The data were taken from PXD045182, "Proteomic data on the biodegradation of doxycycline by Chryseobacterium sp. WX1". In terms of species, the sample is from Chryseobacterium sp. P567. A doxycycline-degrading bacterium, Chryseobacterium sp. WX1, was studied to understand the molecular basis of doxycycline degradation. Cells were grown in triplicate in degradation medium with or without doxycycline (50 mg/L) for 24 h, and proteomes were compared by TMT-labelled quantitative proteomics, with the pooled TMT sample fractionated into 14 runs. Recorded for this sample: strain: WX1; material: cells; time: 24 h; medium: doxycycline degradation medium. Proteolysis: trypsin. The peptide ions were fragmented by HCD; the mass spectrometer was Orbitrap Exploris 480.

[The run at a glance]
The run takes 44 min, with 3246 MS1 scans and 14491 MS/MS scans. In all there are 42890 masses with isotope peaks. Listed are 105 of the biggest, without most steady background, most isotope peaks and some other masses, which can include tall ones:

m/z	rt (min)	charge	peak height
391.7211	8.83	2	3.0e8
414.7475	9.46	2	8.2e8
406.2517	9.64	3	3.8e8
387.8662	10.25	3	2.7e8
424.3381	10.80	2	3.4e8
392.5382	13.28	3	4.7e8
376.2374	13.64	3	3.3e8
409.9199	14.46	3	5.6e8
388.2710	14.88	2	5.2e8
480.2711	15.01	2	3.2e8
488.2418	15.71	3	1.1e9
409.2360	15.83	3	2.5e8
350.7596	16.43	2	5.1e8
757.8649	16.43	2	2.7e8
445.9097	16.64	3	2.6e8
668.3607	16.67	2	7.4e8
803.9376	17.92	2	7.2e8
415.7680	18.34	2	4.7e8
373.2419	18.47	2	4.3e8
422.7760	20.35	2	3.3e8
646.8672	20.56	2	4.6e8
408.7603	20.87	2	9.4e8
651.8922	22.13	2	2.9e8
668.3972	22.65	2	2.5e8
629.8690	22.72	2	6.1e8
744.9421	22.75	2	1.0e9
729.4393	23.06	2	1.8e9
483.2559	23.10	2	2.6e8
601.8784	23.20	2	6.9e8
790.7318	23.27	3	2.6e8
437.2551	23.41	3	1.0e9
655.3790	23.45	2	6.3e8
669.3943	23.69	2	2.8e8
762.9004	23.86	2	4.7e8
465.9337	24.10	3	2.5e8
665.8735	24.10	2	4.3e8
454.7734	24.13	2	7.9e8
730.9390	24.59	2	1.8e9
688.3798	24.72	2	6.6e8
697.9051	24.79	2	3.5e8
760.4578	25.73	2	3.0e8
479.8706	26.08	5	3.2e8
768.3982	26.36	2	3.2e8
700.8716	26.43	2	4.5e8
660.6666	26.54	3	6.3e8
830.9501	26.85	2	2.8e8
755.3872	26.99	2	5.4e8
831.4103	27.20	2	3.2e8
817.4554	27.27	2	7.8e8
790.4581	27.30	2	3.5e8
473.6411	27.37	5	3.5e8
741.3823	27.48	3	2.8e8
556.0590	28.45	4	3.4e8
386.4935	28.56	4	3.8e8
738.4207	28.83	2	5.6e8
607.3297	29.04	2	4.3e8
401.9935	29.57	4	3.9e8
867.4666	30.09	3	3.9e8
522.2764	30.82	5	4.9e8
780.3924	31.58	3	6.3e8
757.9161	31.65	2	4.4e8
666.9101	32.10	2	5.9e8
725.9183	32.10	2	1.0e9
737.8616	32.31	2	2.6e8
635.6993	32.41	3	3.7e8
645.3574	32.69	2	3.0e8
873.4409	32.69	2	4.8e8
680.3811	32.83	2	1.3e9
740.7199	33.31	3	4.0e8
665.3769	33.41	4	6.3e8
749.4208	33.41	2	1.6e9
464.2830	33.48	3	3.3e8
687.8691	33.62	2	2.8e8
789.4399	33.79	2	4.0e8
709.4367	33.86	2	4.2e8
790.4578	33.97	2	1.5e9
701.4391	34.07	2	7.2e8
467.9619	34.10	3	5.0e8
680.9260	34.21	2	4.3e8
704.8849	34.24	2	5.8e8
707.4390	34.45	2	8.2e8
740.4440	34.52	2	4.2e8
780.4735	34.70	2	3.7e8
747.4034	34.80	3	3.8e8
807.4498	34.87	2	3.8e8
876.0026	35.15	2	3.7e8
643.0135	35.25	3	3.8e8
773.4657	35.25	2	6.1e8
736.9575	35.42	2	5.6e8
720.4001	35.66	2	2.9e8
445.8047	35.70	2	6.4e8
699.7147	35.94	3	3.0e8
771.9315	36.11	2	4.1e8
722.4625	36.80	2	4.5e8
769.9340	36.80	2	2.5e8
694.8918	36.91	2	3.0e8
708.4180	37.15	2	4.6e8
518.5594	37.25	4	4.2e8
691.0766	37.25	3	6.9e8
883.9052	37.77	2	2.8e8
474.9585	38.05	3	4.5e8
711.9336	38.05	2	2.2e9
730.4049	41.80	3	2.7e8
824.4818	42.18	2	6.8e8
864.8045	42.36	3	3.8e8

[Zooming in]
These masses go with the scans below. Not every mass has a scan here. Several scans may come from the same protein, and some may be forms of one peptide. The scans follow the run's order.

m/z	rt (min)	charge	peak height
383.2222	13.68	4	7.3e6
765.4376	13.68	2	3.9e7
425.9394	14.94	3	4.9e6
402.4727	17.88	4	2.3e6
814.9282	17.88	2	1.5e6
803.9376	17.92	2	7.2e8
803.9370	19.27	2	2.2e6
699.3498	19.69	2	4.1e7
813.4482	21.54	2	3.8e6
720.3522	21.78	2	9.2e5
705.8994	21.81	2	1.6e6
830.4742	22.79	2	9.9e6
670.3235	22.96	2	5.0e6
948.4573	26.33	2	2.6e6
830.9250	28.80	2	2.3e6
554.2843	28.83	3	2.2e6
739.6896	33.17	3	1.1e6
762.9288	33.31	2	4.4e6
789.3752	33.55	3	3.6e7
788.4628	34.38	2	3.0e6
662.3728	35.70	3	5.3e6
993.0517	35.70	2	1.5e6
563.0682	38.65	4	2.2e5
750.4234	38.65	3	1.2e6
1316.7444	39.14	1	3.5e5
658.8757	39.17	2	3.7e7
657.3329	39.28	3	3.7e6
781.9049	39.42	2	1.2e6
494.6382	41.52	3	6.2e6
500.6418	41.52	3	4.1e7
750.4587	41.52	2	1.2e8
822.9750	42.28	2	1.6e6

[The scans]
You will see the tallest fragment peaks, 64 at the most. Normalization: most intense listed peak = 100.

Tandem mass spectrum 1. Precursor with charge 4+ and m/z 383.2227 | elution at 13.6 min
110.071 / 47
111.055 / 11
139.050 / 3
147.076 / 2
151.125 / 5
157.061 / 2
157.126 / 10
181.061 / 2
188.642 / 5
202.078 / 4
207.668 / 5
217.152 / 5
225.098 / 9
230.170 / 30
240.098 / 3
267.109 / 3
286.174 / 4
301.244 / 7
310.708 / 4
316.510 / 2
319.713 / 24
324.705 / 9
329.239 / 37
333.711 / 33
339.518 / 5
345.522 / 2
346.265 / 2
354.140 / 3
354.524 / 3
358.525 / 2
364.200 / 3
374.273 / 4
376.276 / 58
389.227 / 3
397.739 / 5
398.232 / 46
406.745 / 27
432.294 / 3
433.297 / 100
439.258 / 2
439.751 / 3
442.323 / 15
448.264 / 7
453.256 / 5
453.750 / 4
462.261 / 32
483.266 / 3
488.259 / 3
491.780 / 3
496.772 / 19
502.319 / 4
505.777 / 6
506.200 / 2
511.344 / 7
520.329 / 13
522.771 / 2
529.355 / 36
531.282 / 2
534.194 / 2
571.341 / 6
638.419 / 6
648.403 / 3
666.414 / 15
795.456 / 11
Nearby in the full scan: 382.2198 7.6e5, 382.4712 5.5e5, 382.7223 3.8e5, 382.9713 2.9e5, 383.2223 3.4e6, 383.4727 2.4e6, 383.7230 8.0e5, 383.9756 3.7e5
Interpretation: (+229.16)-VISHEQSSGK(+229.16)
Probability: 99%
Assigned peaks: 110.071 is imm H, 188.642 is y1++, 217.152 is y2++, 225.098 is internal SH, 230.170 is whole tag, 267.109 is internal HE, 301.244 is a1, 324.705 is b4-H2O++, 329.239 is b1, 333.711 is b4++, 354.140 is internal SHE, 376.276 is y1, 389.227 is b5-H2O++, 398.232 is b5++, 433.297 is y2, 442.323 is b2, 453.256 is b6-H2O++, 453.750 is b6-NH3++, 462.261 is b6++, 496.772 is b7-H2O++, 502.319 is y3-H2O, 505.777 is b7++, 511.344 is b3-H2O, 520.329 is y3, 529.355 is b3, 638.419 is a4, 648.403 is b4-H2O, 666.414 is b4, 795.456 is b5

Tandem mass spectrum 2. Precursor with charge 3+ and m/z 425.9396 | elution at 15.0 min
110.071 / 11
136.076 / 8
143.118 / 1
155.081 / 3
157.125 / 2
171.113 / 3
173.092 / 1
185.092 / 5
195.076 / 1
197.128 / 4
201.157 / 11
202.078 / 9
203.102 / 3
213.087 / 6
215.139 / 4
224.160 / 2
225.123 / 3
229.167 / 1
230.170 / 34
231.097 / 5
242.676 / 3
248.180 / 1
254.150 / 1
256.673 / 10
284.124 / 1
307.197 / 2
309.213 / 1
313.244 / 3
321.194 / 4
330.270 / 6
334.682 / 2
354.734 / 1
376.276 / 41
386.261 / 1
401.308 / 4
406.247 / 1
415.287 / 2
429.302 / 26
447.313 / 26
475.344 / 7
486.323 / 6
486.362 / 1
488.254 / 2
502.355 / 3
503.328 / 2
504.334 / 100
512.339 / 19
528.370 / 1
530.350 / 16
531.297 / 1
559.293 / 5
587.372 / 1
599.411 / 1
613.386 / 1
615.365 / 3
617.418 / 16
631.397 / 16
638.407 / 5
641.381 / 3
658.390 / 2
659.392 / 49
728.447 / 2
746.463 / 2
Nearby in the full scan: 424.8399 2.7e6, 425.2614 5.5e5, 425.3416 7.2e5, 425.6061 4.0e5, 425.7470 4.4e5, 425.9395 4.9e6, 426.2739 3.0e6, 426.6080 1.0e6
Interpretation: K(+229.16)ATELGAK(+229.16)
Probability: 90%
Assigned peaks: 143.118 is internal LG-CO, 155.081 is internal AT-H2O, 171.113 is internal LG, 173.092 is internal AT, 203.102 is internal TE-CO, 213.087 is internal TE-H2O, 224.160 is y2++, 230.170 is whole tag, 231.097 is internal TE, 256.673 is b3-H2O++, 309.213 is y4++, 321.194 is b4-H2O++, 330.270 is a1, 376.276 is y1, 401.308 is a2, 406.247 is b6-H2O++, 429.302 is b2, 447.313 is y2, 486.323 is y3-H2O, 502.355 is a3, 504.334 is y3, 512.339 is b3-H2O, 530.350 is b3, 599.411 is y4-H2O, 617.418 is y4, 631.397 is a4, 638.407 is prec++, 641.381 is b4-H2O, 659.392 is b4, 728.447 is y5-H2O, 746.463 is y5

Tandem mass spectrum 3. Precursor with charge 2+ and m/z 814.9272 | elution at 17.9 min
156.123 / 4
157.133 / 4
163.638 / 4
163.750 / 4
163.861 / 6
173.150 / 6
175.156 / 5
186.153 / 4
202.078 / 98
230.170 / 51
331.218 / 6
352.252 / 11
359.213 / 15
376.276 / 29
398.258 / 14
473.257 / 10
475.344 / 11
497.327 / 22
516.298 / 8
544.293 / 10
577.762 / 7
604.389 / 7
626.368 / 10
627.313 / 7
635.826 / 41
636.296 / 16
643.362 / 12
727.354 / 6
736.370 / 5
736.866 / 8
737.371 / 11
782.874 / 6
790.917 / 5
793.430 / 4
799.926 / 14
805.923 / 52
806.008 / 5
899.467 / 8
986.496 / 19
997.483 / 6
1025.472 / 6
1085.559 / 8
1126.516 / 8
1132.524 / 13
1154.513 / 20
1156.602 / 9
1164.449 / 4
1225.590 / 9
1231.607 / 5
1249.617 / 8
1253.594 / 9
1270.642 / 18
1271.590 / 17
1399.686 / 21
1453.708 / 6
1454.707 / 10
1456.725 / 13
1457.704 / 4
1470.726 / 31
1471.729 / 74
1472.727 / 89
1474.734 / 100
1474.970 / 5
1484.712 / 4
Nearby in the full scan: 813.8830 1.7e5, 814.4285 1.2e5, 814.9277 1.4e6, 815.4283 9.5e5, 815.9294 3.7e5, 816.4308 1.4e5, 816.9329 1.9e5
Interpretation: (+229.16)-ENAVSGSEEVK(+229.16) and a sodium ion in place of a proton (+21.982 Da), position not fixed by the fragments
Probability: 90%
Assigned peaks: 230.170 is whole tag, 331.218 is a1, 359.213 is b1, 376.276 is y1, 473.257 is b2, 475.344 is y2, 516.298 is a3, 544.293 is b3, 604.389 is y3, 627.313 is y10-NH3++, 635.826 is y10++, 643.362 is b4, 805.923 is prec-H2O++, 899.467 is y6, 986.496 is y7, 997.483 is a8, 1025.472 is b8, 1085.559 is y8, 1126.516 is a9, 1154.513 is b9, 1156.602 is y9, 1270.642 is y10

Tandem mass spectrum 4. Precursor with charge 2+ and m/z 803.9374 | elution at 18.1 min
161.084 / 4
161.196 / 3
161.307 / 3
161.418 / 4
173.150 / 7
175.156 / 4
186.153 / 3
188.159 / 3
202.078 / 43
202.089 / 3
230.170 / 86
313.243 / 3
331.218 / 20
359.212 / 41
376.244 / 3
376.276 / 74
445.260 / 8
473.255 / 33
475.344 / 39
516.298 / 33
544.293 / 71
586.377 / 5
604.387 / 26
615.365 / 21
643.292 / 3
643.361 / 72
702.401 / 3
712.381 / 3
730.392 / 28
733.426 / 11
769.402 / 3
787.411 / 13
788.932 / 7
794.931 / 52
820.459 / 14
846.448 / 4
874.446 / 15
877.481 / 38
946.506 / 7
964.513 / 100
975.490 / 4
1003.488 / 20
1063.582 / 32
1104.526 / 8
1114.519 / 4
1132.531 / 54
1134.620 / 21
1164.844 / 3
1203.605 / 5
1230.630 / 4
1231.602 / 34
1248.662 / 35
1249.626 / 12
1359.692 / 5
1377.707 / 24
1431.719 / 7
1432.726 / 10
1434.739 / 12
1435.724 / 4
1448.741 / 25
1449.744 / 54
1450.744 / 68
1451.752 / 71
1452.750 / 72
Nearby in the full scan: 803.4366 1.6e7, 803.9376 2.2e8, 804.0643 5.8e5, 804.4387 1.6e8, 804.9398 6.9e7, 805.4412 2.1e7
Relative to scan 3, the neutral mass is about 21.98 Da lighter. Recurring here: that scan's b1, b2, b3, b4, y1, y2 and y3. Moved by the same mass: scan 3's b8 to 1003.488, b9 to 1132.531, y6 to 877.481, y7 to 964.513, y8 to 1063.582.
Interpretation: (+229.16)-ENAVSGSEEVK(+229.16)
Probability: 99%
Assigned peaks: 230.170 is whole tag, 331.218 is a1, 359.212 is b1, 376.276 is y1, 445.260 is a2, 473.255 is b2, 475.344 is y2, 516.298 is a3, 544.293 is b3, 586.377 is y3-H2O, 604.387 is y3, 615.365 is a4, 643.361 is b4, 702.401 is a5, 712.381 is b5-H2O, 730.392 is b5, 733.426 is y4, 769.402 is b6-H2O, 787.411 is b6, 794.931 is prec-H2O++, 820.459 is y5, 846.448 is a7, 874.446 is b7, 877.481 is y6, 946.506 is y7-H2O, 964.513 is y7, 975.490 is a8, 1003.488 is b8, 1063.582 is y8, 1114.519 is b9-H2O, 1132.531 is b9, 1134.620 is y9, 1203.605 is a10, 1231.602 is b10, 1248.662 is y10

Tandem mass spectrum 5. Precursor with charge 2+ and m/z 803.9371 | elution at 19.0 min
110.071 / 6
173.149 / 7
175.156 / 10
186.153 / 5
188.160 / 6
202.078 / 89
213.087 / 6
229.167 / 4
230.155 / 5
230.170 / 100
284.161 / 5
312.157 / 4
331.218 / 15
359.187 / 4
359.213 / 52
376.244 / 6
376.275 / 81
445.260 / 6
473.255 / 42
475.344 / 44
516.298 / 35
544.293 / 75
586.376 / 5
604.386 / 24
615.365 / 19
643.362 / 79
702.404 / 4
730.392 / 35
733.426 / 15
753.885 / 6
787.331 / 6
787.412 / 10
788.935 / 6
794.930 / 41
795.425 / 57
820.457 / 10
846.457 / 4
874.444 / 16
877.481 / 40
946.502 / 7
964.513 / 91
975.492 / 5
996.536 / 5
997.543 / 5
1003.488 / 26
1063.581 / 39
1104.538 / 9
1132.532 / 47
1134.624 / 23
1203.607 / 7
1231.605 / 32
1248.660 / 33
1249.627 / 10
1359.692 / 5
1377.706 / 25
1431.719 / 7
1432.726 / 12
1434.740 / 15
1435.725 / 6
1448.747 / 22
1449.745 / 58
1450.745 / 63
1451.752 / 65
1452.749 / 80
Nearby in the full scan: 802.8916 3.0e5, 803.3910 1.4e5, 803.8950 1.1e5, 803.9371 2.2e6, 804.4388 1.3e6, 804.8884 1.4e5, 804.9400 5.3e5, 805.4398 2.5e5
The same precursor as scan 4. The peaks in common include scan 4's y3, y4, y5, y6, y7, y8, y9 and y10.
Interpretation: (+229.16)-ENAVSGSEEVK(+229.16)
Probability: 99%
Assigned peaks: 230.170 is whole tag, 331.218 is a1, 359.213 is b1, 376.275 is y1, 445.260 is a2, 473.255 is b2, 475.344 is y2, 516.298 is a3, 544.293 is b3, 586.376 is y3-H2O, 604.386 is y3, 615.365 is a4, 643.362 is b4, 730.392 is b5, 733.426 is y4, 787.412 is b6, 794.930 is prec-H2O++, 795.425 is prec-NH3++, 820.457 is y5, 846.457 is a7, 874.444 is b7, 877.481 is y6, 946.502 is y7-H2O, 964.513 is y7, 975.492 is a8, 1003.488 is b8, 1063.581 is y8, 1104.538 is a9, 1132.532 is b9, 1134.624 is y9, 1203.607 is a10, 1231.605 is b10, 1248.660 is y10

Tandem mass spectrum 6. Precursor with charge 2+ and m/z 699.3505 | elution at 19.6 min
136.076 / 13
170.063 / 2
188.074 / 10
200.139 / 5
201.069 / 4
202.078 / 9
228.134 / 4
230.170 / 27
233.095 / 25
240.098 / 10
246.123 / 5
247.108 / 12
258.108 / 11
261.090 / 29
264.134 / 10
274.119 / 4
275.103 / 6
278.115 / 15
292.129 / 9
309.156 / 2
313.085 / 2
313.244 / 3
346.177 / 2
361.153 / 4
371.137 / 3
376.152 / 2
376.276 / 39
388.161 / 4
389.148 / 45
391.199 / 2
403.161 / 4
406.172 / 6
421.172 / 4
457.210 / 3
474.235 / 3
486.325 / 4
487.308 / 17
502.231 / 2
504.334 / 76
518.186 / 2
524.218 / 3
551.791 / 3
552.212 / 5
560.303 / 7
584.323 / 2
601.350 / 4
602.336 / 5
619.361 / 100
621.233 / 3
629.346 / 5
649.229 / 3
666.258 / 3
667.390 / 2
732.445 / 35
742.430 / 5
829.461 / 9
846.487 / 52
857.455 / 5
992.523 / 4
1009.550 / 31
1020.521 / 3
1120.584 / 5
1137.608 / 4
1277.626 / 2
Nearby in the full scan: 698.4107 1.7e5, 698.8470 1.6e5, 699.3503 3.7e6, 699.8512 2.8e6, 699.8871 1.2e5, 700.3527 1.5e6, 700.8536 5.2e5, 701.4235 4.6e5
Interpretation: MEQYNIDQK(+229.16)
Probability: 99%
Assigned peaks: 136.076 is imm Y, 200.139 is internal NI-CO, 228.134 is internal NI, 230.170 is whole tag, 233.095 is a2, 240.098 is internal EQ-H2O, 258.108 is internal EQ, 261.090 is b2, 264.134 is internal QY-CO, 278.115 is internal YN, 292.129 is internal QY, 361.153 is a3, 371.137 is b3-H2O, 376.276 is y1, 389.148 is b3, 391.199 is internal YNI, 403.161 is internal EQY-H2O, 406.172 is internal QYN, 421.172 is internal EQY, 486.325 is y2-H2O, 487.308 is y2-NH3, 504.334 is y2, 524.218 is a4, 552.212 is b4, 560.303 is y7-H2O++, 601.350 is y3-H2O, 602.336 is y3-NH3, 619.361 is y3, 649.229 is b5-NH3, 666.258 is b5, 732.445 is y4, 829.461 is y5-NH3, 846.487 is y5, 992.523 is y6-NH3, 1009.550 is y6, 1120.584 is y7-NH3, 1137.608 is y7

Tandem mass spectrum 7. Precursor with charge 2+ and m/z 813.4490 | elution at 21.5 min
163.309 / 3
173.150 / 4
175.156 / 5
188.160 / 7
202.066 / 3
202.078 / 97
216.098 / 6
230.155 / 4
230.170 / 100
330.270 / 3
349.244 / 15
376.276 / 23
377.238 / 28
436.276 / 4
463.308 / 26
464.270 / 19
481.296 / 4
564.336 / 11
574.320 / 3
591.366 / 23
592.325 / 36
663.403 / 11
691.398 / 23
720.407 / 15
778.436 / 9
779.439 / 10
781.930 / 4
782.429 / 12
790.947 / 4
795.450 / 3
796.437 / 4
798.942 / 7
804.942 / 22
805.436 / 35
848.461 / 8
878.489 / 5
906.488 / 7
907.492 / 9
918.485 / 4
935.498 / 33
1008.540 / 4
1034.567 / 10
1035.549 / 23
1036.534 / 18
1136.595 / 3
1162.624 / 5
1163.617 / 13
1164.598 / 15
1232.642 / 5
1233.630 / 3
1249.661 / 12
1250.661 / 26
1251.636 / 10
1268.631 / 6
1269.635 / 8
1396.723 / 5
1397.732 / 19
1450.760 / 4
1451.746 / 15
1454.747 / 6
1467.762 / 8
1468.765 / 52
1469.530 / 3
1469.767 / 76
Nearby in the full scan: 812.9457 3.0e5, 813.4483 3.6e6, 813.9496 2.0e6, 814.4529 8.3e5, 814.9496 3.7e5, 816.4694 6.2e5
Interpretation: (+229.16)-FSQVSQEQSK(+229.16)
Probability: 99%
Assigned peaks: 230.170 is whole tag, 349.244 is a1, 376.276 is y1, 377.238 is b1, 436.276 is a2, 463.308 is y2, 464.270 is b2, 564.336 is a3, 574.320 is b3-H2O, 591.366 is y3, 592.325 is b3, 663.403 is a4, 691.398 is b4, 720.407 is y4, 778.436 is b5, 804.942 is prec-NH3++, 848.461 is y5, 878.489 is a6, 906.488 is b6, 935.498 is y6, 1034.567 is y7, 1162.624 is y8, 1232.642 is y9-NH3, 1249.661 is y9

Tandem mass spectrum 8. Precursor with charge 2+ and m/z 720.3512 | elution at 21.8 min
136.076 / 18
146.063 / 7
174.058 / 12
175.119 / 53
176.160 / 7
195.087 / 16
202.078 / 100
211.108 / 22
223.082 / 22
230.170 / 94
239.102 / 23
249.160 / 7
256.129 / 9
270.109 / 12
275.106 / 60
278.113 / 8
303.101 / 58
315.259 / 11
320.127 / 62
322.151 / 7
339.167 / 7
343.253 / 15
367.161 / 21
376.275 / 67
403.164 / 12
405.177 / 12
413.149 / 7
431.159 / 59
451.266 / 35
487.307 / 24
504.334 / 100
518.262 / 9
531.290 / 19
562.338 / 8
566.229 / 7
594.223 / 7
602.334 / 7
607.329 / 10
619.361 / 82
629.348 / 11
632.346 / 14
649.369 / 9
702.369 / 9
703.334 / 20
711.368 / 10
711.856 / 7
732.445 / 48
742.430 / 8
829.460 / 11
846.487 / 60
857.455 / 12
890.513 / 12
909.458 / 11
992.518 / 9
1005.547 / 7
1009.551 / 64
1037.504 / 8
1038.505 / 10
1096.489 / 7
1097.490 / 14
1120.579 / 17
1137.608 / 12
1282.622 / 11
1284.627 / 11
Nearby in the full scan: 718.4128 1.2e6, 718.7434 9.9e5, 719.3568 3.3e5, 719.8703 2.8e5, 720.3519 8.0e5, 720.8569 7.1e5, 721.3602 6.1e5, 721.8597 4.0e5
Compared with scan 6, the neutral mass is about 42.00 Da heavier. Shared peaks include scan 6's y1, y2, y3, y4, y5, y6 and y7. Shifted by that mass: that scan's b3 to 431.159, b4 to 594.223.
Interpretation: (+42.01)-MEQYNIDQK(+229.16)
Probability: 90%
Assigned peaks: 136.076 is imm Y, 146.063 is a1, 174.058 is b1, 230.170 is whole tag, 275.106 is a2, 278.113 is internal YN, 303.101 is b2, 376.275 is y1, 403.164 is a3, 413.149 is b3-H2O, 431.159 is b3, 487.307 is y2-NH3, 504.334 is y2, 566.229 is a4, 594.223 is b4, 602.334 is y3-NH3, 619.361 is y3, 732.445 is y4, 829.460 is y5-NH3, 846.487 is y5, 992.518 is y6-NH3, 1009.551 is y6, 1120.579 is y7-NH3, 1137.608 is y7

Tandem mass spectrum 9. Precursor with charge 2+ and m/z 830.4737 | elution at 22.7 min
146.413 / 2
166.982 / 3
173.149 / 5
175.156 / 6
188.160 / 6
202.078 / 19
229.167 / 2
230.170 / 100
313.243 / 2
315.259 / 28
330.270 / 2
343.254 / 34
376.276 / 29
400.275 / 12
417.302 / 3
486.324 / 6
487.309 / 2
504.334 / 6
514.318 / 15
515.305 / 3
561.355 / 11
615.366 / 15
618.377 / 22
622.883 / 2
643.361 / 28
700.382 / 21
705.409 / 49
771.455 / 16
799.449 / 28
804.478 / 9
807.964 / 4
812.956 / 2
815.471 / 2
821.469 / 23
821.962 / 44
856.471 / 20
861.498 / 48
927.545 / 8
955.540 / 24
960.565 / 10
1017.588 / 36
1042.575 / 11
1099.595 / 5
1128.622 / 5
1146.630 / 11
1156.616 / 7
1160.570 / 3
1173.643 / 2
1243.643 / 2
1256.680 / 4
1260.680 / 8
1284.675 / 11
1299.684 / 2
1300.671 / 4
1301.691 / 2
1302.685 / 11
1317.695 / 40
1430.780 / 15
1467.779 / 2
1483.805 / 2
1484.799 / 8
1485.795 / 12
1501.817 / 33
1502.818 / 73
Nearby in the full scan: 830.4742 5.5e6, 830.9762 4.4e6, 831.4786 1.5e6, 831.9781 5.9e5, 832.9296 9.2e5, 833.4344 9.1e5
Interpretation: (+229.16)-IGNEGVGVSGGQK(+229.16)
Probability: 99%
Assigned peaks: 230.170 is whole tag, 315.259 is a1, 343.254 is b1, 376.276 is y1, 400.275 is b2, 486.324 is a3, 487.309 is y2-NH3, 504.334 is y2, 514.318 is b3, 561.355 is y3, 615.366 is a4, 618.377 is y4, 643.361 is b4, 700.382 is b5, 705.409 is y5, 771.455 is a6, 799.449 is b6, 804.478 is y6, 821.469 is prec-H2O++, 821.962 is prec-NH3++, 856.471 is b7, 861.498 is y7, 927.545 is a8, 955.540 is b8, 960.565 is y8, 1017.588 is y9, 1042.575 is b9, 1099.595 is b10, 1128.622 is y10-H2O, 1146.630 is y10, 1156.616 is b11, 1243.643 is y11-NH3, 1256.680 is a12, 1260.680 is y11, 1284.675 is b12, 1299.684 is y12-H2O, 1300.671 is y12-NH3, 1317.695 is y12

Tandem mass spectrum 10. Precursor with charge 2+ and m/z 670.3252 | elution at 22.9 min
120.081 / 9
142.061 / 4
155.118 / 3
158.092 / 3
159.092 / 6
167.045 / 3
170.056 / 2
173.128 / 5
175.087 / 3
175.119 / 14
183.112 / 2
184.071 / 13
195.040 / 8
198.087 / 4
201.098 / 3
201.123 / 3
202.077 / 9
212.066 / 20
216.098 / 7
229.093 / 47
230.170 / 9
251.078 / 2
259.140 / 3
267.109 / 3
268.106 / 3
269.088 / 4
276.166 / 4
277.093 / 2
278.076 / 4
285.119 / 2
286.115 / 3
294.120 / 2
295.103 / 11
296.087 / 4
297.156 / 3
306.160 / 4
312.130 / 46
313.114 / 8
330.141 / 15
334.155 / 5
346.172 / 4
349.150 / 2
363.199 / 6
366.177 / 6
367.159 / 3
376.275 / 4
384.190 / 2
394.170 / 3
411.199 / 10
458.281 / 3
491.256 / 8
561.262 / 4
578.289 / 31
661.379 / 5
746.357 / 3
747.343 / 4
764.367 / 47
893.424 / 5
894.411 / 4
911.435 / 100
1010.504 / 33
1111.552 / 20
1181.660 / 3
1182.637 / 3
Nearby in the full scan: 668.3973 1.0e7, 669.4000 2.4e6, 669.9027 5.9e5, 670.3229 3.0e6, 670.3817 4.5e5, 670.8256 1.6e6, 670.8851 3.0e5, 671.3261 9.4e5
Interpretation: NNTVFWSQSTR
Probability: 99%
Assigned peaks: 120.081 is imm F, 158.092 is y1-NH3, 159.092 is imm W, 173.128 is internal TV-CO, 175.119 is y1, 183.112 is internal TV-H2O, 198.087 is internal NT-H2O, 201.098 is a2, 201.123 is internal TV, 212.066 is b2-NH3, 216.098 is internal NT, 229.093 is b2, 259.140 is y2-NH3, 276.166 is y2, 306.160 is internal FW-CO, 312.130 is b3-H2O, 313.114 is b3-NH3, 330.141 is b3, 334.155 is internal FW, 346.172 is y3-NH3, 363.199 is y3, 411.199 is b4-H2O, 491.256 is y4, 561.262 is y5-NH3, 578.289 is y5, 746.357 is y6-H2O, 747.343 is y6-NH3, 764.367 is y6, 893.424 is y7-H2O, 894.411 is y7-NH3, 911.435 is y7, 1010.504 is y8, 1111.552 is y9

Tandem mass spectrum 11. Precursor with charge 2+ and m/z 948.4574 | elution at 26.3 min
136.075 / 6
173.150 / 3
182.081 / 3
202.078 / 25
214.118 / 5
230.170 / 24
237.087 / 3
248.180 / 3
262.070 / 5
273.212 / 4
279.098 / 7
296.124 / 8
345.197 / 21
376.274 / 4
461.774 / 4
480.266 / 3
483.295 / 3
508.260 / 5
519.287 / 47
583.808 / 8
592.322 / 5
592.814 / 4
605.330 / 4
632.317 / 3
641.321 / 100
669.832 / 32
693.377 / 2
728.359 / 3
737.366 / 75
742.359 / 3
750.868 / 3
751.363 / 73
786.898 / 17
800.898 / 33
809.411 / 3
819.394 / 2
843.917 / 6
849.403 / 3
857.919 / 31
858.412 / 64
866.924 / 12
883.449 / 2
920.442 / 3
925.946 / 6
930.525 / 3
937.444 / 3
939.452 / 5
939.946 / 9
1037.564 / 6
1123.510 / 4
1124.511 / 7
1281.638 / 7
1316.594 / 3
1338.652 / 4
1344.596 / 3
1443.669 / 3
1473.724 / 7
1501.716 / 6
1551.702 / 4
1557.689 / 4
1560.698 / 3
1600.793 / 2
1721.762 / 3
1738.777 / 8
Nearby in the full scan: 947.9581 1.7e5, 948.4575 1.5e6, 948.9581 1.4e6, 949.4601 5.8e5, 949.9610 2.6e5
Interpretation: (+229.16)-DYGK(+229.16)DEDGYVNY
Probability: 99%
Assigned peaks: 136.075 is imm Y, 182.081 is y1, 214.118 is internal VN, 230.170 is whole tag, 279.098 is y2-NH3, 296.124 is y2, 345.197 is b1, 480.266 is a2, 508.260 is b2, 583.808 is b6++, 632.317 is b7-H2O++, 641.321 is b7++, 669.832 is b8++, 693.377 is internal YGK(+229.16)D, 742.359 is b9-H2O++, 751.363 is b9++, 800.898 is b10++, 849.403 is b11-NH3++, 857.919 is b11++, 939.452 is prec-H2O++, 939.946 is prec-NH3++, 1037.564 is b5, 1281.638 is b7, 1338.652 is b8, 1473.724 is a9, 1501.716 is b9, 1551.702 is y11, 1600.793 is b10

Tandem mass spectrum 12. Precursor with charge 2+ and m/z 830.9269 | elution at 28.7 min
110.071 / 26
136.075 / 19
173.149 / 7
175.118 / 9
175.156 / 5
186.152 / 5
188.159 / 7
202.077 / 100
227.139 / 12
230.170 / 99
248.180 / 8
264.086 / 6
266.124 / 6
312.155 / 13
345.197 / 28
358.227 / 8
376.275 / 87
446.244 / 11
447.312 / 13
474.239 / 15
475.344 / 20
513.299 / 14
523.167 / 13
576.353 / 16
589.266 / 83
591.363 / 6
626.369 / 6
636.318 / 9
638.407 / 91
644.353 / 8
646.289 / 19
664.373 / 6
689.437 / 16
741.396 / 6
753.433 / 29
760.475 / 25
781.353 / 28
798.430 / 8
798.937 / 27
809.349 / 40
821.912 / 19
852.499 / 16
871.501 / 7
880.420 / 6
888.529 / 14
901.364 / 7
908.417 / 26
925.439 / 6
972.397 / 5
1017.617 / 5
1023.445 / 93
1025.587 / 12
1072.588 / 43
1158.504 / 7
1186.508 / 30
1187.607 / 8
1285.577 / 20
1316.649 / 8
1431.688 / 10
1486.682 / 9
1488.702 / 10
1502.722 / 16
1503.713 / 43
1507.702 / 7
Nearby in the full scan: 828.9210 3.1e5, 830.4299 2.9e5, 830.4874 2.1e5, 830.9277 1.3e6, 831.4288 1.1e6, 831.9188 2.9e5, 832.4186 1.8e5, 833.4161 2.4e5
Interpretation: (+229.16)-DEDGYVN(+0.98)YVK(+229.16)
Probability: 99%
Assigned peaks: 136.075 is imm Y, 230.170 is whole tag, 345.197 is b1, 376.275 is y1, 446.244 is a2, 474.239 is b2, 475.344 is y2, 589.266 is b3, 638.407 is y3, 646.289 is b4, 753.433 is y4, 781.353 is a5, 809.349 is b5, 852.499 is y5, 880.420 is a6, 908.417 is b6, 1023.445 is b7, 1072.588 is y7, 1186.508 is b8, 1187.607 is y8, 1285.577 is b9, 1316.649 is y9

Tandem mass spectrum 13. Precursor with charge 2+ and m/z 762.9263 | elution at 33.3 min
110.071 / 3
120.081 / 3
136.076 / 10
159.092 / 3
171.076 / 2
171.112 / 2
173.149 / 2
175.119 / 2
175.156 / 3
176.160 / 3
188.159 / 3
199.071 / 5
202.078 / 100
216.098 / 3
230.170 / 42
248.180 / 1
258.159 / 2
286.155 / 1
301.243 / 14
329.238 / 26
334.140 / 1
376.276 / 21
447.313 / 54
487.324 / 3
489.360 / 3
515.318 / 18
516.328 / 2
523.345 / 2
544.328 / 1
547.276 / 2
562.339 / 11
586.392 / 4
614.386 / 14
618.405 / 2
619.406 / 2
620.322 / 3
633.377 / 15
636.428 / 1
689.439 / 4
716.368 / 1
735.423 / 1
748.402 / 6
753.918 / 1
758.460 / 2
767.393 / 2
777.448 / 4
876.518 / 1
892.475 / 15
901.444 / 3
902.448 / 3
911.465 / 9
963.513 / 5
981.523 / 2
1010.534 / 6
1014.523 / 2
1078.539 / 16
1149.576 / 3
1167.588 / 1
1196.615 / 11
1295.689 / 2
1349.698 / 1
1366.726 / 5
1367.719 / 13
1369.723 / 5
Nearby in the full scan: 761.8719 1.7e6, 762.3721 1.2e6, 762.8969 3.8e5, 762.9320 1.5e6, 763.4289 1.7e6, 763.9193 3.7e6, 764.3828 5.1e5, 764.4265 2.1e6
Interpretation: (+229.16)-VWVYDAN(+0.98)AK(+229.16)
Probability: 99%
Assigned peaks: 136.076 is imm Y, 159.092 is imm W, 230.170 is whole tag, 258.159 is internal WV-CO, 286.155 is internal WV, 301.243 is a1, 329.238 is b1, 376.276 is y1, 447.313 is y2, 487.324 is a2, 515.318 is b2, 544.328 is y3-H2O, 562.339 is y3, 586.392 is a3, 614.386 is b3, 633.377 is y4, 748.402 is y5, 753.918 is prec-H2O++, 777.448 is b4, 892.475 is b5, 911.465 is y6, 963.513 is b6, 1010.534 is y7, 1078.539 is b7, 1149.576 is b8, 1196.615 is y8

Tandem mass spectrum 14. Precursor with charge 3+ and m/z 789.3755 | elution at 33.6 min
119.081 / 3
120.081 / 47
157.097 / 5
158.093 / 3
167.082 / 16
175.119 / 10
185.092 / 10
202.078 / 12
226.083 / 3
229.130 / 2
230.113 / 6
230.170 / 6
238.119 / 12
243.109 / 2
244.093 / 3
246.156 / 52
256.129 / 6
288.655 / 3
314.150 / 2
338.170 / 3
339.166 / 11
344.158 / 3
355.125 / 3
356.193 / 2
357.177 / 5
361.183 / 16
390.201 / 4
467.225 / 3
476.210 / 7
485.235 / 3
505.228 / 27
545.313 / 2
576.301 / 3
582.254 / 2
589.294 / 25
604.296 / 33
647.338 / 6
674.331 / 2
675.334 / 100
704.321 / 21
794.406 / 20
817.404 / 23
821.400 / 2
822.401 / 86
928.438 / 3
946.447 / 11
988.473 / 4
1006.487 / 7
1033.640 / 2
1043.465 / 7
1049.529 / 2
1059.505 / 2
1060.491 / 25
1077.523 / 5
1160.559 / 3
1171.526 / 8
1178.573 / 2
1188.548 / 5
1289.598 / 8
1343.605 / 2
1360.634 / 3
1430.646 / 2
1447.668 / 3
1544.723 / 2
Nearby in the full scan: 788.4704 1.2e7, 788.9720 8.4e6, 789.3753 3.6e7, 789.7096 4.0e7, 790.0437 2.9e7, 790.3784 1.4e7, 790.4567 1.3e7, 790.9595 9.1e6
Interpretation: (+229.16)-C(+57.02)DVAFPSATQNELDLDDAR
Probability: 99%
Assigned peaks: 120.081 is imm F, 157.097 is internal PS-CO, 158.093 is y1-NH3, 167.082 is internal PS-H2O, 175.119 is y1, 185.092 is internal PS, 226.083 is internal NE-H2O, 229.130 is y2-NH3, 230.113 is internal TQ, 230.170 is whole tag, 238.119 is internal PSA-H2O, 243.109 is internal QN, 244.093 is internal NE, 246.156 is y2, 256.129 is internal PSA, 339.166 is internal NEL-H2O, 344.158 is y3-NH3, 357.177 is internal NEL, 361.183 is y3, 390.201 is b1, 476.210 is y4, 485.235 is internal QNEL, 505.228 is b2, 576.301 is a3, 589.294 is y5, 604.296 is b3, 647.338 is a4, 675.334 is b4, 704.321 is y6, 794.406 is a5, 817.404 is y7, 822.401 is b5, 928.438 is y8-H2O, 946.447 is y8, 988.473 is b7-H2O, 1006.487 is b7, 1043.465 is y9-NH3, 1049.529 is a8, 1059.505 is b8-H2O, 1060.491 is y9, 1077.523 is b8, 1160.559 is b9-H2O, 1171.526 is y10-NH3, 1178.573 is b9, 1188.548 is y10, 1289.598 is y11, 1343.605 is y12-NH3, 1360.634 is y12, 1430.646 is y13-NH3, 1447.668 is y13, 1544.723 is y14

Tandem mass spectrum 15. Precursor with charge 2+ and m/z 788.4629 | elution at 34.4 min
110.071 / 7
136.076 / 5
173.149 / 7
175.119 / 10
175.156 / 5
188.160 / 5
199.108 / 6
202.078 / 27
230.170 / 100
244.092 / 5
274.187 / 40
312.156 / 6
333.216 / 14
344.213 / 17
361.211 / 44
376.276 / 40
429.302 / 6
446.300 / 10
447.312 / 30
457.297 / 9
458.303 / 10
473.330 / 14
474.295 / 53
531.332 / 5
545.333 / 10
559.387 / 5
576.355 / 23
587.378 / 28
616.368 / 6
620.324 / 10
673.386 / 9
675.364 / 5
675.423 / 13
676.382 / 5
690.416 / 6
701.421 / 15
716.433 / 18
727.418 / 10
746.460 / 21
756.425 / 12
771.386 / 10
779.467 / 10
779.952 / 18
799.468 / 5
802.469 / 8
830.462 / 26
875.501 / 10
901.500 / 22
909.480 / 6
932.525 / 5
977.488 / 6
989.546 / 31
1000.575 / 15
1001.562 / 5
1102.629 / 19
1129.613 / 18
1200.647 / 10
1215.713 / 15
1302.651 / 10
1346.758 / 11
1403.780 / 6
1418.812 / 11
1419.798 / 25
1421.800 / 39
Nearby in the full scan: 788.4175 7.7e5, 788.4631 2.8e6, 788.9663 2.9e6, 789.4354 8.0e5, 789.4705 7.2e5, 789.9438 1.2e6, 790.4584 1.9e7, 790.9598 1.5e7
Interpretation: (+229.16)-MLINEAVEAK(+229.16)
Probability: 99%
Assigned peaks: 230.170 is whole tag, 244.092 is internal NE, 333.216 is a1, 361.211 is b1, 376.276 is y1, 429.302 is y2-H2O, 446.300 is a2, 447.312 is y2, 474.295 is b2, 559.387 is a3, 576.355 is y3, 587.378 is b3, 675.423 is y4, 701.421 is b4, 746.460 is y5, 779.952 is prec-NH3++, 802.469 is a5, 830.462 is b5, 875.501 is y6, 901.500 is b6, 989.546 is y7, 1000.575 is b7, 1102.629 is y8, 1129.613 is b8, 1200.647 is b9, 1215.713 is y9

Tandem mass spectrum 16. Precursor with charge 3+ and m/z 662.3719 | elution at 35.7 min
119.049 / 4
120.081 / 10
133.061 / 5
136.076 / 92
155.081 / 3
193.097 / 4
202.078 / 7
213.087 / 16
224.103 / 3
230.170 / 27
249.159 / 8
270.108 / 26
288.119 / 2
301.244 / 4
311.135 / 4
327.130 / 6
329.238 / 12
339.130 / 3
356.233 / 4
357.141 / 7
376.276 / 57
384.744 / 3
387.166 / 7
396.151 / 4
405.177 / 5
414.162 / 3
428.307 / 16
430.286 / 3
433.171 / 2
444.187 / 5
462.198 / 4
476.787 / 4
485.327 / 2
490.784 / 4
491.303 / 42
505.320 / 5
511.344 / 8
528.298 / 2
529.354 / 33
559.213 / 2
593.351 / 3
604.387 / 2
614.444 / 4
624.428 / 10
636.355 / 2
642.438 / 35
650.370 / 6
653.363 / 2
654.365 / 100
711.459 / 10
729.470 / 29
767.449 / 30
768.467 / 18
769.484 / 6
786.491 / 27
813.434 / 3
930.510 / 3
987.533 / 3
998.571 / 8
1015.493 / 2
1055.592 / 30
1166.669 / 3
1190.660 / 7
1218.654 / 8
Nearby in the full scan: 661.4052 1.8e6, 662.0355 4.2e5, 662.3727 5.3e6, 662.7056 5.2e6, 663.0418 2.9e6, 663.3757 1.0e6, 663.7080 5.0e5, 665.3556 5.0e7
Interpretation: (+229.16)-VVTISGPDGYIYDK(+229.16)
Probability: 99%
Assigned peaks: 136.076 is imm Y, 155.081 is internal GP, 213.087 is internal PD, 230.170 is whole tag, 270.108 is internal GPD, 301.244 is a1, 327.130 is internal GPDG, 329.238 is b1, 357.141 is internal SGPD, 376.276 is y1, 428.307 is b2, 433.171 is internal PDGY, 491.303 is y2, 511.344 is b3-H2O, 529.354 is b3, 614.444 is a4, 624.428 is b4-H2O, 636.355 is y3-H2O, 642.438 is b4, 654.365 is y3, 711.459 is b5-H2O, 729.470 is b5, 767.449 is y4, 786.491 is b6, 930.510 is y5, 987.533 is y6, 998.571 is b8, 1055.592 is b9, 1190.660 is a10, 1218.654 is b10

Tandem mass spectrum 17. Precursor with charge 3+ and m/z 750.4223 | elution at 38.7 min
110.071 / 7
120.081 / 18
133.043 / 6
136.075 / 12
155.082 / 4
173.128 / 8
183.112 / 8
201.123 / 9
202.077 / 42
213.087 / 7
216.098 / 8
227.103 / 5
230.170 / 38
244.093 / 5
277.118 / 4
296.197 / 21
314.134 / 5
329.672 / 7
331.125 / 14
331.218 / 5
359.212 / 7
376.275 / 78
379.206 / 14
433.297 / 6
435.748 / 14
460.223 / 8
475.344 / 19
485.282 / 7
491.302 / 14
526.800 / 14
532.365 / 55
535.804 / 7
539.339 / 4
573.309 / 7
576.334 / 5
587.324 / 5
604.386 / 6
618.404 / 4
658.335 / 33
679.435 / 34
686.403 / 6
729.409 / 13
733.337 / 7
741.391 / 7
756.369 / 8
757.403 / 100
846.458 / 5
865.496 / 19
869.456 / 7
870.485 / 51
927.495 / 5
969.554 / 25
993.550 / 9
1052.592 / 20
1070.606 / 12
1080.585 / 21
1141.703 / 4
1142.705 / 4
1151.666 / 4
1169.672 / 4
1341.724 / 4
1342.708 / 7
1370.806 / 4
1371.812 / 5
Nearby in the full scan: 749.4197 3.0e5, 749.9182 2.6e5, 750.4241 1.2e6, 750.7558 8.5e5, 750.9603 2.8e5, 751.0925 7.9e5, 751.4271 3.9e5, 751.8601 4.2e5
Interpretation: (+229.16)-AEGNGVIVTVSQN(+0.98)AFGVK(+229.16)
Probability: 95%
Assigned peaks: 120.081 is imm F, 173.128 is internal VT-CO, 183.112 is internal VT-H2O, 201.123 is internal VT, 216.098 is internal SQ, 230.170 is whole tag, 244.093 is internal QN(+0.98), 331.125 is internal SQN(+0.98), 376.275 is y1, 475.344 is y2, 532.365 is y3, 658.335 is b5, 679.435 is y4, 729.409 is a6, 757.403 is b6, 865.496 is y6, 870.485 is b7, 969.554 is b8, 993.550 is y7, 1052.592 is b9-H2O, 1070.606 is b9, 1080.585 is y8, 1151.666 is b10-H2O, 1169.672 is b10

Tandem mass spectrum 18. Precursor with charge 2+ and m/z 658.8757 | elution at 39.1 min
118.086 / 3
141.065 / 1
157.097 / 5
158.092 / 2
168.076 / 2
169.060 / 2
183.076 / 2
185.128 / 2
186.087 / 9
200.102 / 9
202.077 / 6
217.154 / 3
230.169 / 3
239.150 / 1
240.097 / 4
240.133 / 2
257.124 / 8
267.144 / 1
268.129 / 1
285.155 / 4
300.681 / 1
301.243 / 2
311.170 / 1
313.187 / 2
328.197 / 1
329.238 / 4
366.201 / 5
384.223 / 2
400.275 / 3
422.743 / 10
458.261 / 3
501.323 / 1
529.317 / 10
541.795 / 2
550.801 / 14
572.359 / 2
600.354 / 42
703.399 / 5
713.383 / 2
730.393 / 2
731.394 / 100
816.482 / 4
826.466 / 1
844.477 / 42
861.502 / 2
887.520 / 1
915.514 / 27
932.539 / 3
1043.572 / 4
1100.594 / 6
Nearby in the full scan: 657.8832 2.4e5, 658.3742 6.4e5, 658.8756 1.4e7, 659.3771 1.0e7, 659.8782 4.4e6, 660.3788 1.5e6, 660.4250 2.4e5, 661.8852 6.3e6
Interpretation: (+229.16)-VAEAMLAQGVV
Probability: 99%
Assigned peaks: 118.086 is y1, 157.097 is internal GV, 158.092 is internal QG-CO, 185.128 is internal LA, 186.087 is internal QG, 200.102 is internal AQ, 217.154 is y2, 230.169 is whole tag, 257.124 is internal AQG, 285.155 is internal QGV, 301.243 is a1, 313.187 is internal LAQ, 329.238 is b1, 384.223 is y4-H2O, 400.275 is b2, 501.323 is a3, 529.317 is b3, 572.359 is a4, 600.354 is b4, 703.399 is a5, 713.383 is b5-H2O, 731.394 is b5, 816.482 is a6, 826.466 is b6-H2O, 844.477 is b6, 887.520 is a7, 915.514 is b7, 1043.572 is b8, 1100.594 is b9

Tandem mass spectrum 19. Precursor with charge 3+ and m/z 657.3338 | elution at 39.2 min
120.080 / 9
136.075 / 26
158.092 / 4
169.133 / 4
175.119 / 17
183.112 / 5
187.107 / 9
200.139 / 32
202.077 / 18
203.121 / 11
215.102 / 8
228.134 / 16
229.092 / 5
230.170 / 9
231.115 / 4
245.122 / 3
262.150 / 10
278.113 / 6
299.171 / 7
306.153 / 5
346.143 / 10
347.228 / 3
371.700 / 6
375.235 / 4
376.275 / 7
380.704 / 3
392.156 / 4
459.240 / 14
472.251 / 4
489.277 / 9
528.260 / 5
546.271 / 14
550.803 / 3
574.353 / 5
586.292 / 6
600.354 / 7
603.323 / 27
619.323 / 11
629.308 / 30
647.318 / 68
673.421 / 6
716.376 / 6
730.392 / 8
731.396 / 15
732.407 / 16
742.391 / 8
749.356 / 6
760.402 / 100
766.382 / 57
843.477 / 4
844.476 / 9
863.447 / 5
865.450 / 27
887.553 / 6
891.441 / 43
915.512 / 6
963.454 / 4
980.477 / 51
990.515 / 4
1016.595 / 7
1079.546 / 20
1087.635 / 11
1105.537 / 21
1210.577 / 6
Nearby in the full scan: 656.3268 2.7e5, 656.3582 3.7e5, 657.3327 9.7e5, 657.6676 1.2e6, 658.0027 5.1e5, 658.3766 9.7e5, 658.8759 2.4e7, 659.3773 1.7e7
Interpretation: (+229.16)-NDSTLMVDVYNNLSR
Probability: 99%
Assigned peaks: 136.075 is imm Y, 158.092 is y1-NH3, 175.119 is y1, 187.107 is internal VD-CO, 200.139 is internal NL-CO, 203.121 is internal MV-CO, 215.102 is internal VD, 228.134 is internal NL, 229.092 is internal NN, 230.170 is whole tag, 231.115 is internal MV, 245.122 is y2-NH3, 262.150 is y2, 278.113 is internal YN, 346.143 is internal MVD, 375.235 is y3, 392.156 is internal YNN, 459.240 is b2, 472.251 is y4-NH3, 489.277 is y4, 528.260 is b3-H2O, 546.271 is b3, 586.292 is y5-NH3, 603.323 is y5, 619.323 is a4, 629.308 is b4-H2O, 647.318 is b4, 732.407 is a5, 742.391 is b5-H2O, 749.356 is y6-NH3, 760.402 is b5, 766.382 is y6, 863.447 is a6, 865.450 is y7, 891.441 is b6, 963.454 is y8-NH3, 980.477 is y8, 990.515 is b7, 1079.546 is y9, 1105.537 is b8, 1210.577 is y10

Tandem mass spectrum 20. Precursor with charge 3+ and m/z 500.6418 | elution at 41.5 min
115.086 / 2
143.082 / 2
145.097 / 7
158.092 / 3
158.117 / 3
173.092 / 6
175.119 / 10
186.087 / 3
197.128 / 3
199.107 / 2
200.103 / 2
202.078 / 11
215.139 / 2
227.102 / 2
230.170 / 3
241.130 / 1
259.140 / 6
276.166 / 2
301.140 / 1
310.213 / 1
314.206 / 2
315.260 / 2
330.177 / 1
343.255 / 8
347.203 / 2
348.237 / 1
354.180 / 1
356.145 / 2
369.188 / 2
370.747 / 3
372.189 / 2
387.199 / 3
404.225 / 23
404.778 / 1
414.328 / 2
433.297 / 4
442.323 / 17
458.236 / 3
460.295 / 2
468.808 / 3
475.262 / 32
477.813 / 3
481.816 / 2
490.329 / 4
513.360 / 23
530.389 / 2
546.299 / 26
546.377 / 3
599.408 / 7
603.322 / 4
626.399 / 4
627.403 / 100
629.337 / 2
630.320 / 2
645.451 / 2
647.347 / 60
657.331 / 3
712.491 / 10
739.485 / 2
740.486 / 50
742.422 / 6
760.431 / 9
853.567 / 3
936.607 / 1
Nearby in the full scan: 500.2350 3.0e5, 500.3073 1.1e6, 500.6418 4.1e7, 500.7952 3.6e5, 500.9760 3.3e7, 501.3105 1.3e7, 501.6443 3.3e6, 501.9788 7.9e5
Interpretation: (+229.16)-LVANLLTAAGATR
Probability: 99%
Assigned peaks: 115.086 is internal AA-CO, 143.082 is internal AA, 145.097 is internal TA-CO, 158.092 is y1-NH3, 173.092 is internal TA, 175.119 is y1, 186.087 is internal AN, 197.128 is internal LT-H2O, 200.103 is internal AAG, 215.139 is internal LT, 230.170 is whole tag, 259.140 is y2-NH3, 276.166 is y2, 315.260 is a1, 330.177 is y3-NH3, 343.255 is b1, 347.203 is y3, 387.199 is y4-NH3, 404.225 is y4, 414.328 is a2, 442.323 is b2, 458.236 is y5-NH3, 475.262 is y5, 513.360 is b3, 546.299 is y6, 599.408 is a4, 627.403 is b4, 629.337 is y7-H2O, 630.320 is y7-NH3, 647.347 is y7, 712.491 is a5, 740.486 is b5, 742.422 is y8-H2O, 760.431 is y8, 853.567 is b6, 936.607 is b7-H2O

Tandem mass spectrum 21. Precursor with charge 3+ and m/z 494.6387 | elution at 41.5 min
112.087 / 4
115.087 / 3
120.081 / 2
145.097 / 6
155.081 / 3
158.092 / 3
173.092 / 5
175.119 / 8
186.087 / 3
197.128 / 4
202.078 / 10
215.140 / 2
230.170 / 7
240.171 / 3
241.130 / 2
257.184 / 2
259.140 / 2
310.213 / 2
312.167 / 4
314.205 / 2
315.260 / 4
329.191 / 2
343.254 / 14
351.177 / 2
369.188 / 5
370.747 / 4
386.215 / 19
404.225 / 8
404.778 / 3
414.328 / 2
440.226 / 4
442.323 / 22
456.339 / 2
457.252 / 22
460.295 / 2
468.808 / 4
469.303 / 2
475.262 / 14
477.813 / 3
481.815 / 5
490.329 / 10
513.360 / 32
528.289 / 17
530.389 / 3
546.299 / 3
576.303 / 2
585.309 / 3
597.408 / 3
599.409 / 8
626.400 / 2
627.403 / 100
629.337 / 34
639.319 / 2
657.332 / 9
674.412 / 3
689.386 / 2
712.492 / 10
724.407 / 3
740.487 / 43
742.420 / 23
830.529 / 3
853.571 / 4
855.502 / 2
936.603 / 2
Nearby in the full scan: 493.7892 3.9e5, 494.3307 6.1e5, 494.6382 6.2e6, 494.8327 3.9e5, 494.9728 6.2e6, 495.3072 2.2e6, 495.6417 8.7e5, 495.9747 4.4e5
Against scan 20, the neutral mass is about 18.01 Da lighter. Shared peaks include that scan's b1, b2, b3, b4, b5, b6 and y1. Moved by the same mass: scan 20's y3 to 329.191, y4 to 386.215, y5 to 457.252, y6 to 528.289, y7 to 629.337.
Interpretation: (+229.16)-LVANLLTAAGAT(-18.01)R
Probability: 85%
Assigned peaks: 112.087 is imm R-NH3, 145.097 is internal TA-CO, 155.081 is internal AT(-18.01), 158.092 is y1-NH3, 173.092 is internal TA, 175.119 is y1, 186.087 is internal AN, 197.128 is internal LT-H2O, 215.140 is internal LT, 230.170 is whole tag, 241.130 is y2-NH3, 312.167 is y3-NH3, 315.260 is a1, 329.191 is y3, 343.254 is b1, 369.188 is y4-NH3, 386.215 is y4, 414.328 is a2, 440.226 is y5-NH3, 442.323 is b2, 457.252 is y5, 513.360 is b3, 528.289 is y6, 599.409 is a4, 627.403 is b4, 629.337 is y7, 712.492 is a5, 724.407 is y8-H2O, 740.487 is b5, 742.420 is y8, 853.571 is b6, 855.502 is y9, 936.603 is b7-H2O

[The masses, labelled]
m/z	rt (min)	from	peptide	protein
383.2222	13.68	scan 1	(+229.16)-VISHEQSSGK(+229.16)	Electron transfer flavoprotein subunit alpha/FixB family protein (A0A1Z3W113)
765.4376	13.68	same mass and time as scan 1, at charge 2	(+229.16)-VISHEQSSGK(+229.16)	Electron transfer flavoprotein subunit alpha/FixB family protein (A0A1Z3W113)
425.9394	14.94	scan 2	K(+229.16)ATELGAK(+229.16)	Glutamate dehydrogenase (A0A411DRP5)
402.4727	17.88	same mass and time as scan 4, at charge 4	(+229.16)-ENAVSGSEEVK(+229.16)	Electron transfer flavoprotein subunit alpha/FixB family protein (A0A1Z3W113)
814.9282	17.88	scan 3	(+229.16)-ENAVSGSEEVK(+229.16) + a sodium ion in place of a proton (+21.982 Da) (site open)	Electron transfer flavoprotein subunit alpha/FixB family protein (A0A1Z3W113)
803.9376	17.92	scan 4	(+229.16)-ENAVSGSEEVK(+229.16)	Electron transfer flavoprotein subunit alpha/FixB family protein (A0A1Z3W113)
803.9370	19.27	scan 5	(+229.16)-ENAVSGSEEVK(+229.16)	Electron transfer flavoprotein subunit alpha/FixB family protein (A0A1Z3W113)
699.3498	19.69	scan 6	MEQYNIDQK(+229.16)	Glutamate dehydrogenase (A0A411DRP5)
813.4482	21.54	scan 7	(+229.16)-FSQVSQEQSK(+229.16)	Peptidase domain-containing ABC transporter (A0A411DSP6)
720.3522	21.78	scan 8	(+42.01)-MEQYNIDQK(+229.16)	Glutamate dehydrogenase (A0A411DRP5)
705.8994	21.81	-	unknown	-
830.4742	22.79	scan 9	(+229.16)-IGNEGVGVSGGQK(+229.16)	Peptidase domain-containing ABC transporter (A0A411DSP6)
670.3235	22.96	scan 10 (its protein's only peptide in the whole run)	NNTVFWSQSTR	histidine kinase (A0A411DLB2) (rests on one peptide)
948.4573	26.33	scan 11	(+229.16)-DYGK(+229.16)DEDGYVNY	Glutamate dehydrogenase (A0A411DRP5)
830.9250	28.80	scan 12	(+229.16)-DEDGYVN(+0.98)YVK(+229.16)	Glutamate dehydrogenase (A0A411DRP5)
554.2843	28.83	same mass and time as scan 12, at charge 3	(+229.16)-DEDGYVN(+0.98)YVK(+229.16)	Glutamate dehydrogenase (A0A411DRP5)
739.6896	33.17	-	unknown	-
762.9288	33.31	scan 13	(+229.16)-VWVYDAN(+0.98)AK(+229.16)	3-hydroxybutyryl-CoA dehydrogenase (A0A411DSK1)
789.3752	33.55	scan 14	(+229.16)-C(+57.02)DVAFPSATQNELDLDDAR	Glutamate dehydrogenase (A0A411DRP5)
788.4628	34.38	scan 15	(+229.16)-MLINEAVEAK(+229.16)	3-hydroxybutyryl-CoA dehydrogenase (A0A411DSK1)
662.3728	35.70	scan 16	(+229.16)-VVTISGPDGYIYDK(+229.16)	Glutamate dehydrogenase (A0A411DRP5)
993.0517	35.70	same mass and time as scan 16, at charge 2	(+229.16)-VVTISGPDGYIYDK(+229.16)	Glutamate dehydrogenase (A0A411DRP5)
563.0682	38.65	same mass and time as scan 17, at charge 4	(+229.16)-AEGNGVIVTVSQN(+0.98)AFGVK(+229.16)	Electron transfer flavoprotein subunit alpha/FixB family protein (A0A1Z3W113)
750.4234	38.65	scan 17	(+229.16)-AEGNGVIVTVSQN(+0.98)AFGVK(+229.16)	Electron transfer flavoprotein subunit alpha/FixB family protein (A0A1Z3W113)
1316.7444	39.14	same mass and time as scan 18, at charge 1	(+229.16)-VAEAMLAQGVV	Glutamate dehydrogenase (A0A411DRP5)
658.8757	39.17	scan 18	(+229.16)-VAEAMLAQGVV	Glutamate dehydrogenase (A0A411DRP5)
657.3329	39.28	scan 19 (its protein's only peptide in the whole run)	(+229.16)-NDSTLMVDVYNNLSR	Cell division protein FtsX (A0AAD0Z0A6) (rests on one peptide)
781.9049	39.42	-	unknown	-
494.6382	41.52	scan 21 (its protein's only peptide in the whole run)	(+229.16)-LVANLLTAAGAT(-18.01)R	ribose-phosphate diphosphokinase (A0A411DRL4) (rests on one peptide)
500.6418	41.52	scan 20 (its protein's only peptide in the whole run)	(+229.16)-LVANLLTAAGATR	ribose-phosphate diphosphokinase (A0A411DRL4) (rests on one peptide)
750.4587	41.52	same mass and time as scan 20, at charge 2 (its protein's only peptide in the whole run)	(+229.16)-LVANLLTAAGATR	ribose-phosphate diphosphokinase (A0A411DRL4) (rests on one peptide)
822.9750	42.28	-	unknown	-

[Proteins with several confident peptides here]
- Scans 1, 3, 4, 5 and 17: 3 peptides of Electron transfer flavoprotein subunit alpha/FixB family protein (EG352_04240, A0A1Z3W113, Chryseobacterium indologenes). These scans cover residues 141-169 and 180-189 of its 315 residues.
- Scans 2, 6, 8, 11, 12, 14, 16 and 18: 7 peptides of Glutamate dehydrogenase (EU348_18330, A0A411DRP5, Chryseobacterium indologenes). These scans cover residues 1-9, 253-274, 319-337, 419-432 and 442-452 of its 452 residues.
- Scans 7 and 9: 2 peptides of Peptidase domain-containing ABC transporter (EU348_20235, A0A411DSP6, Chryseobacterium indologenes). These scans cover residues 344-353 and 621-633 of its 731 residues.
- Scans 13 and 15: 2 peptides of 3-hydroxybutyryl-CoA dehydrogenase (EU348_20055, A0A411DSK1, Chryseobacterium indologenes). These scans cover residues 27-35 and 307-316 of its 377 residues.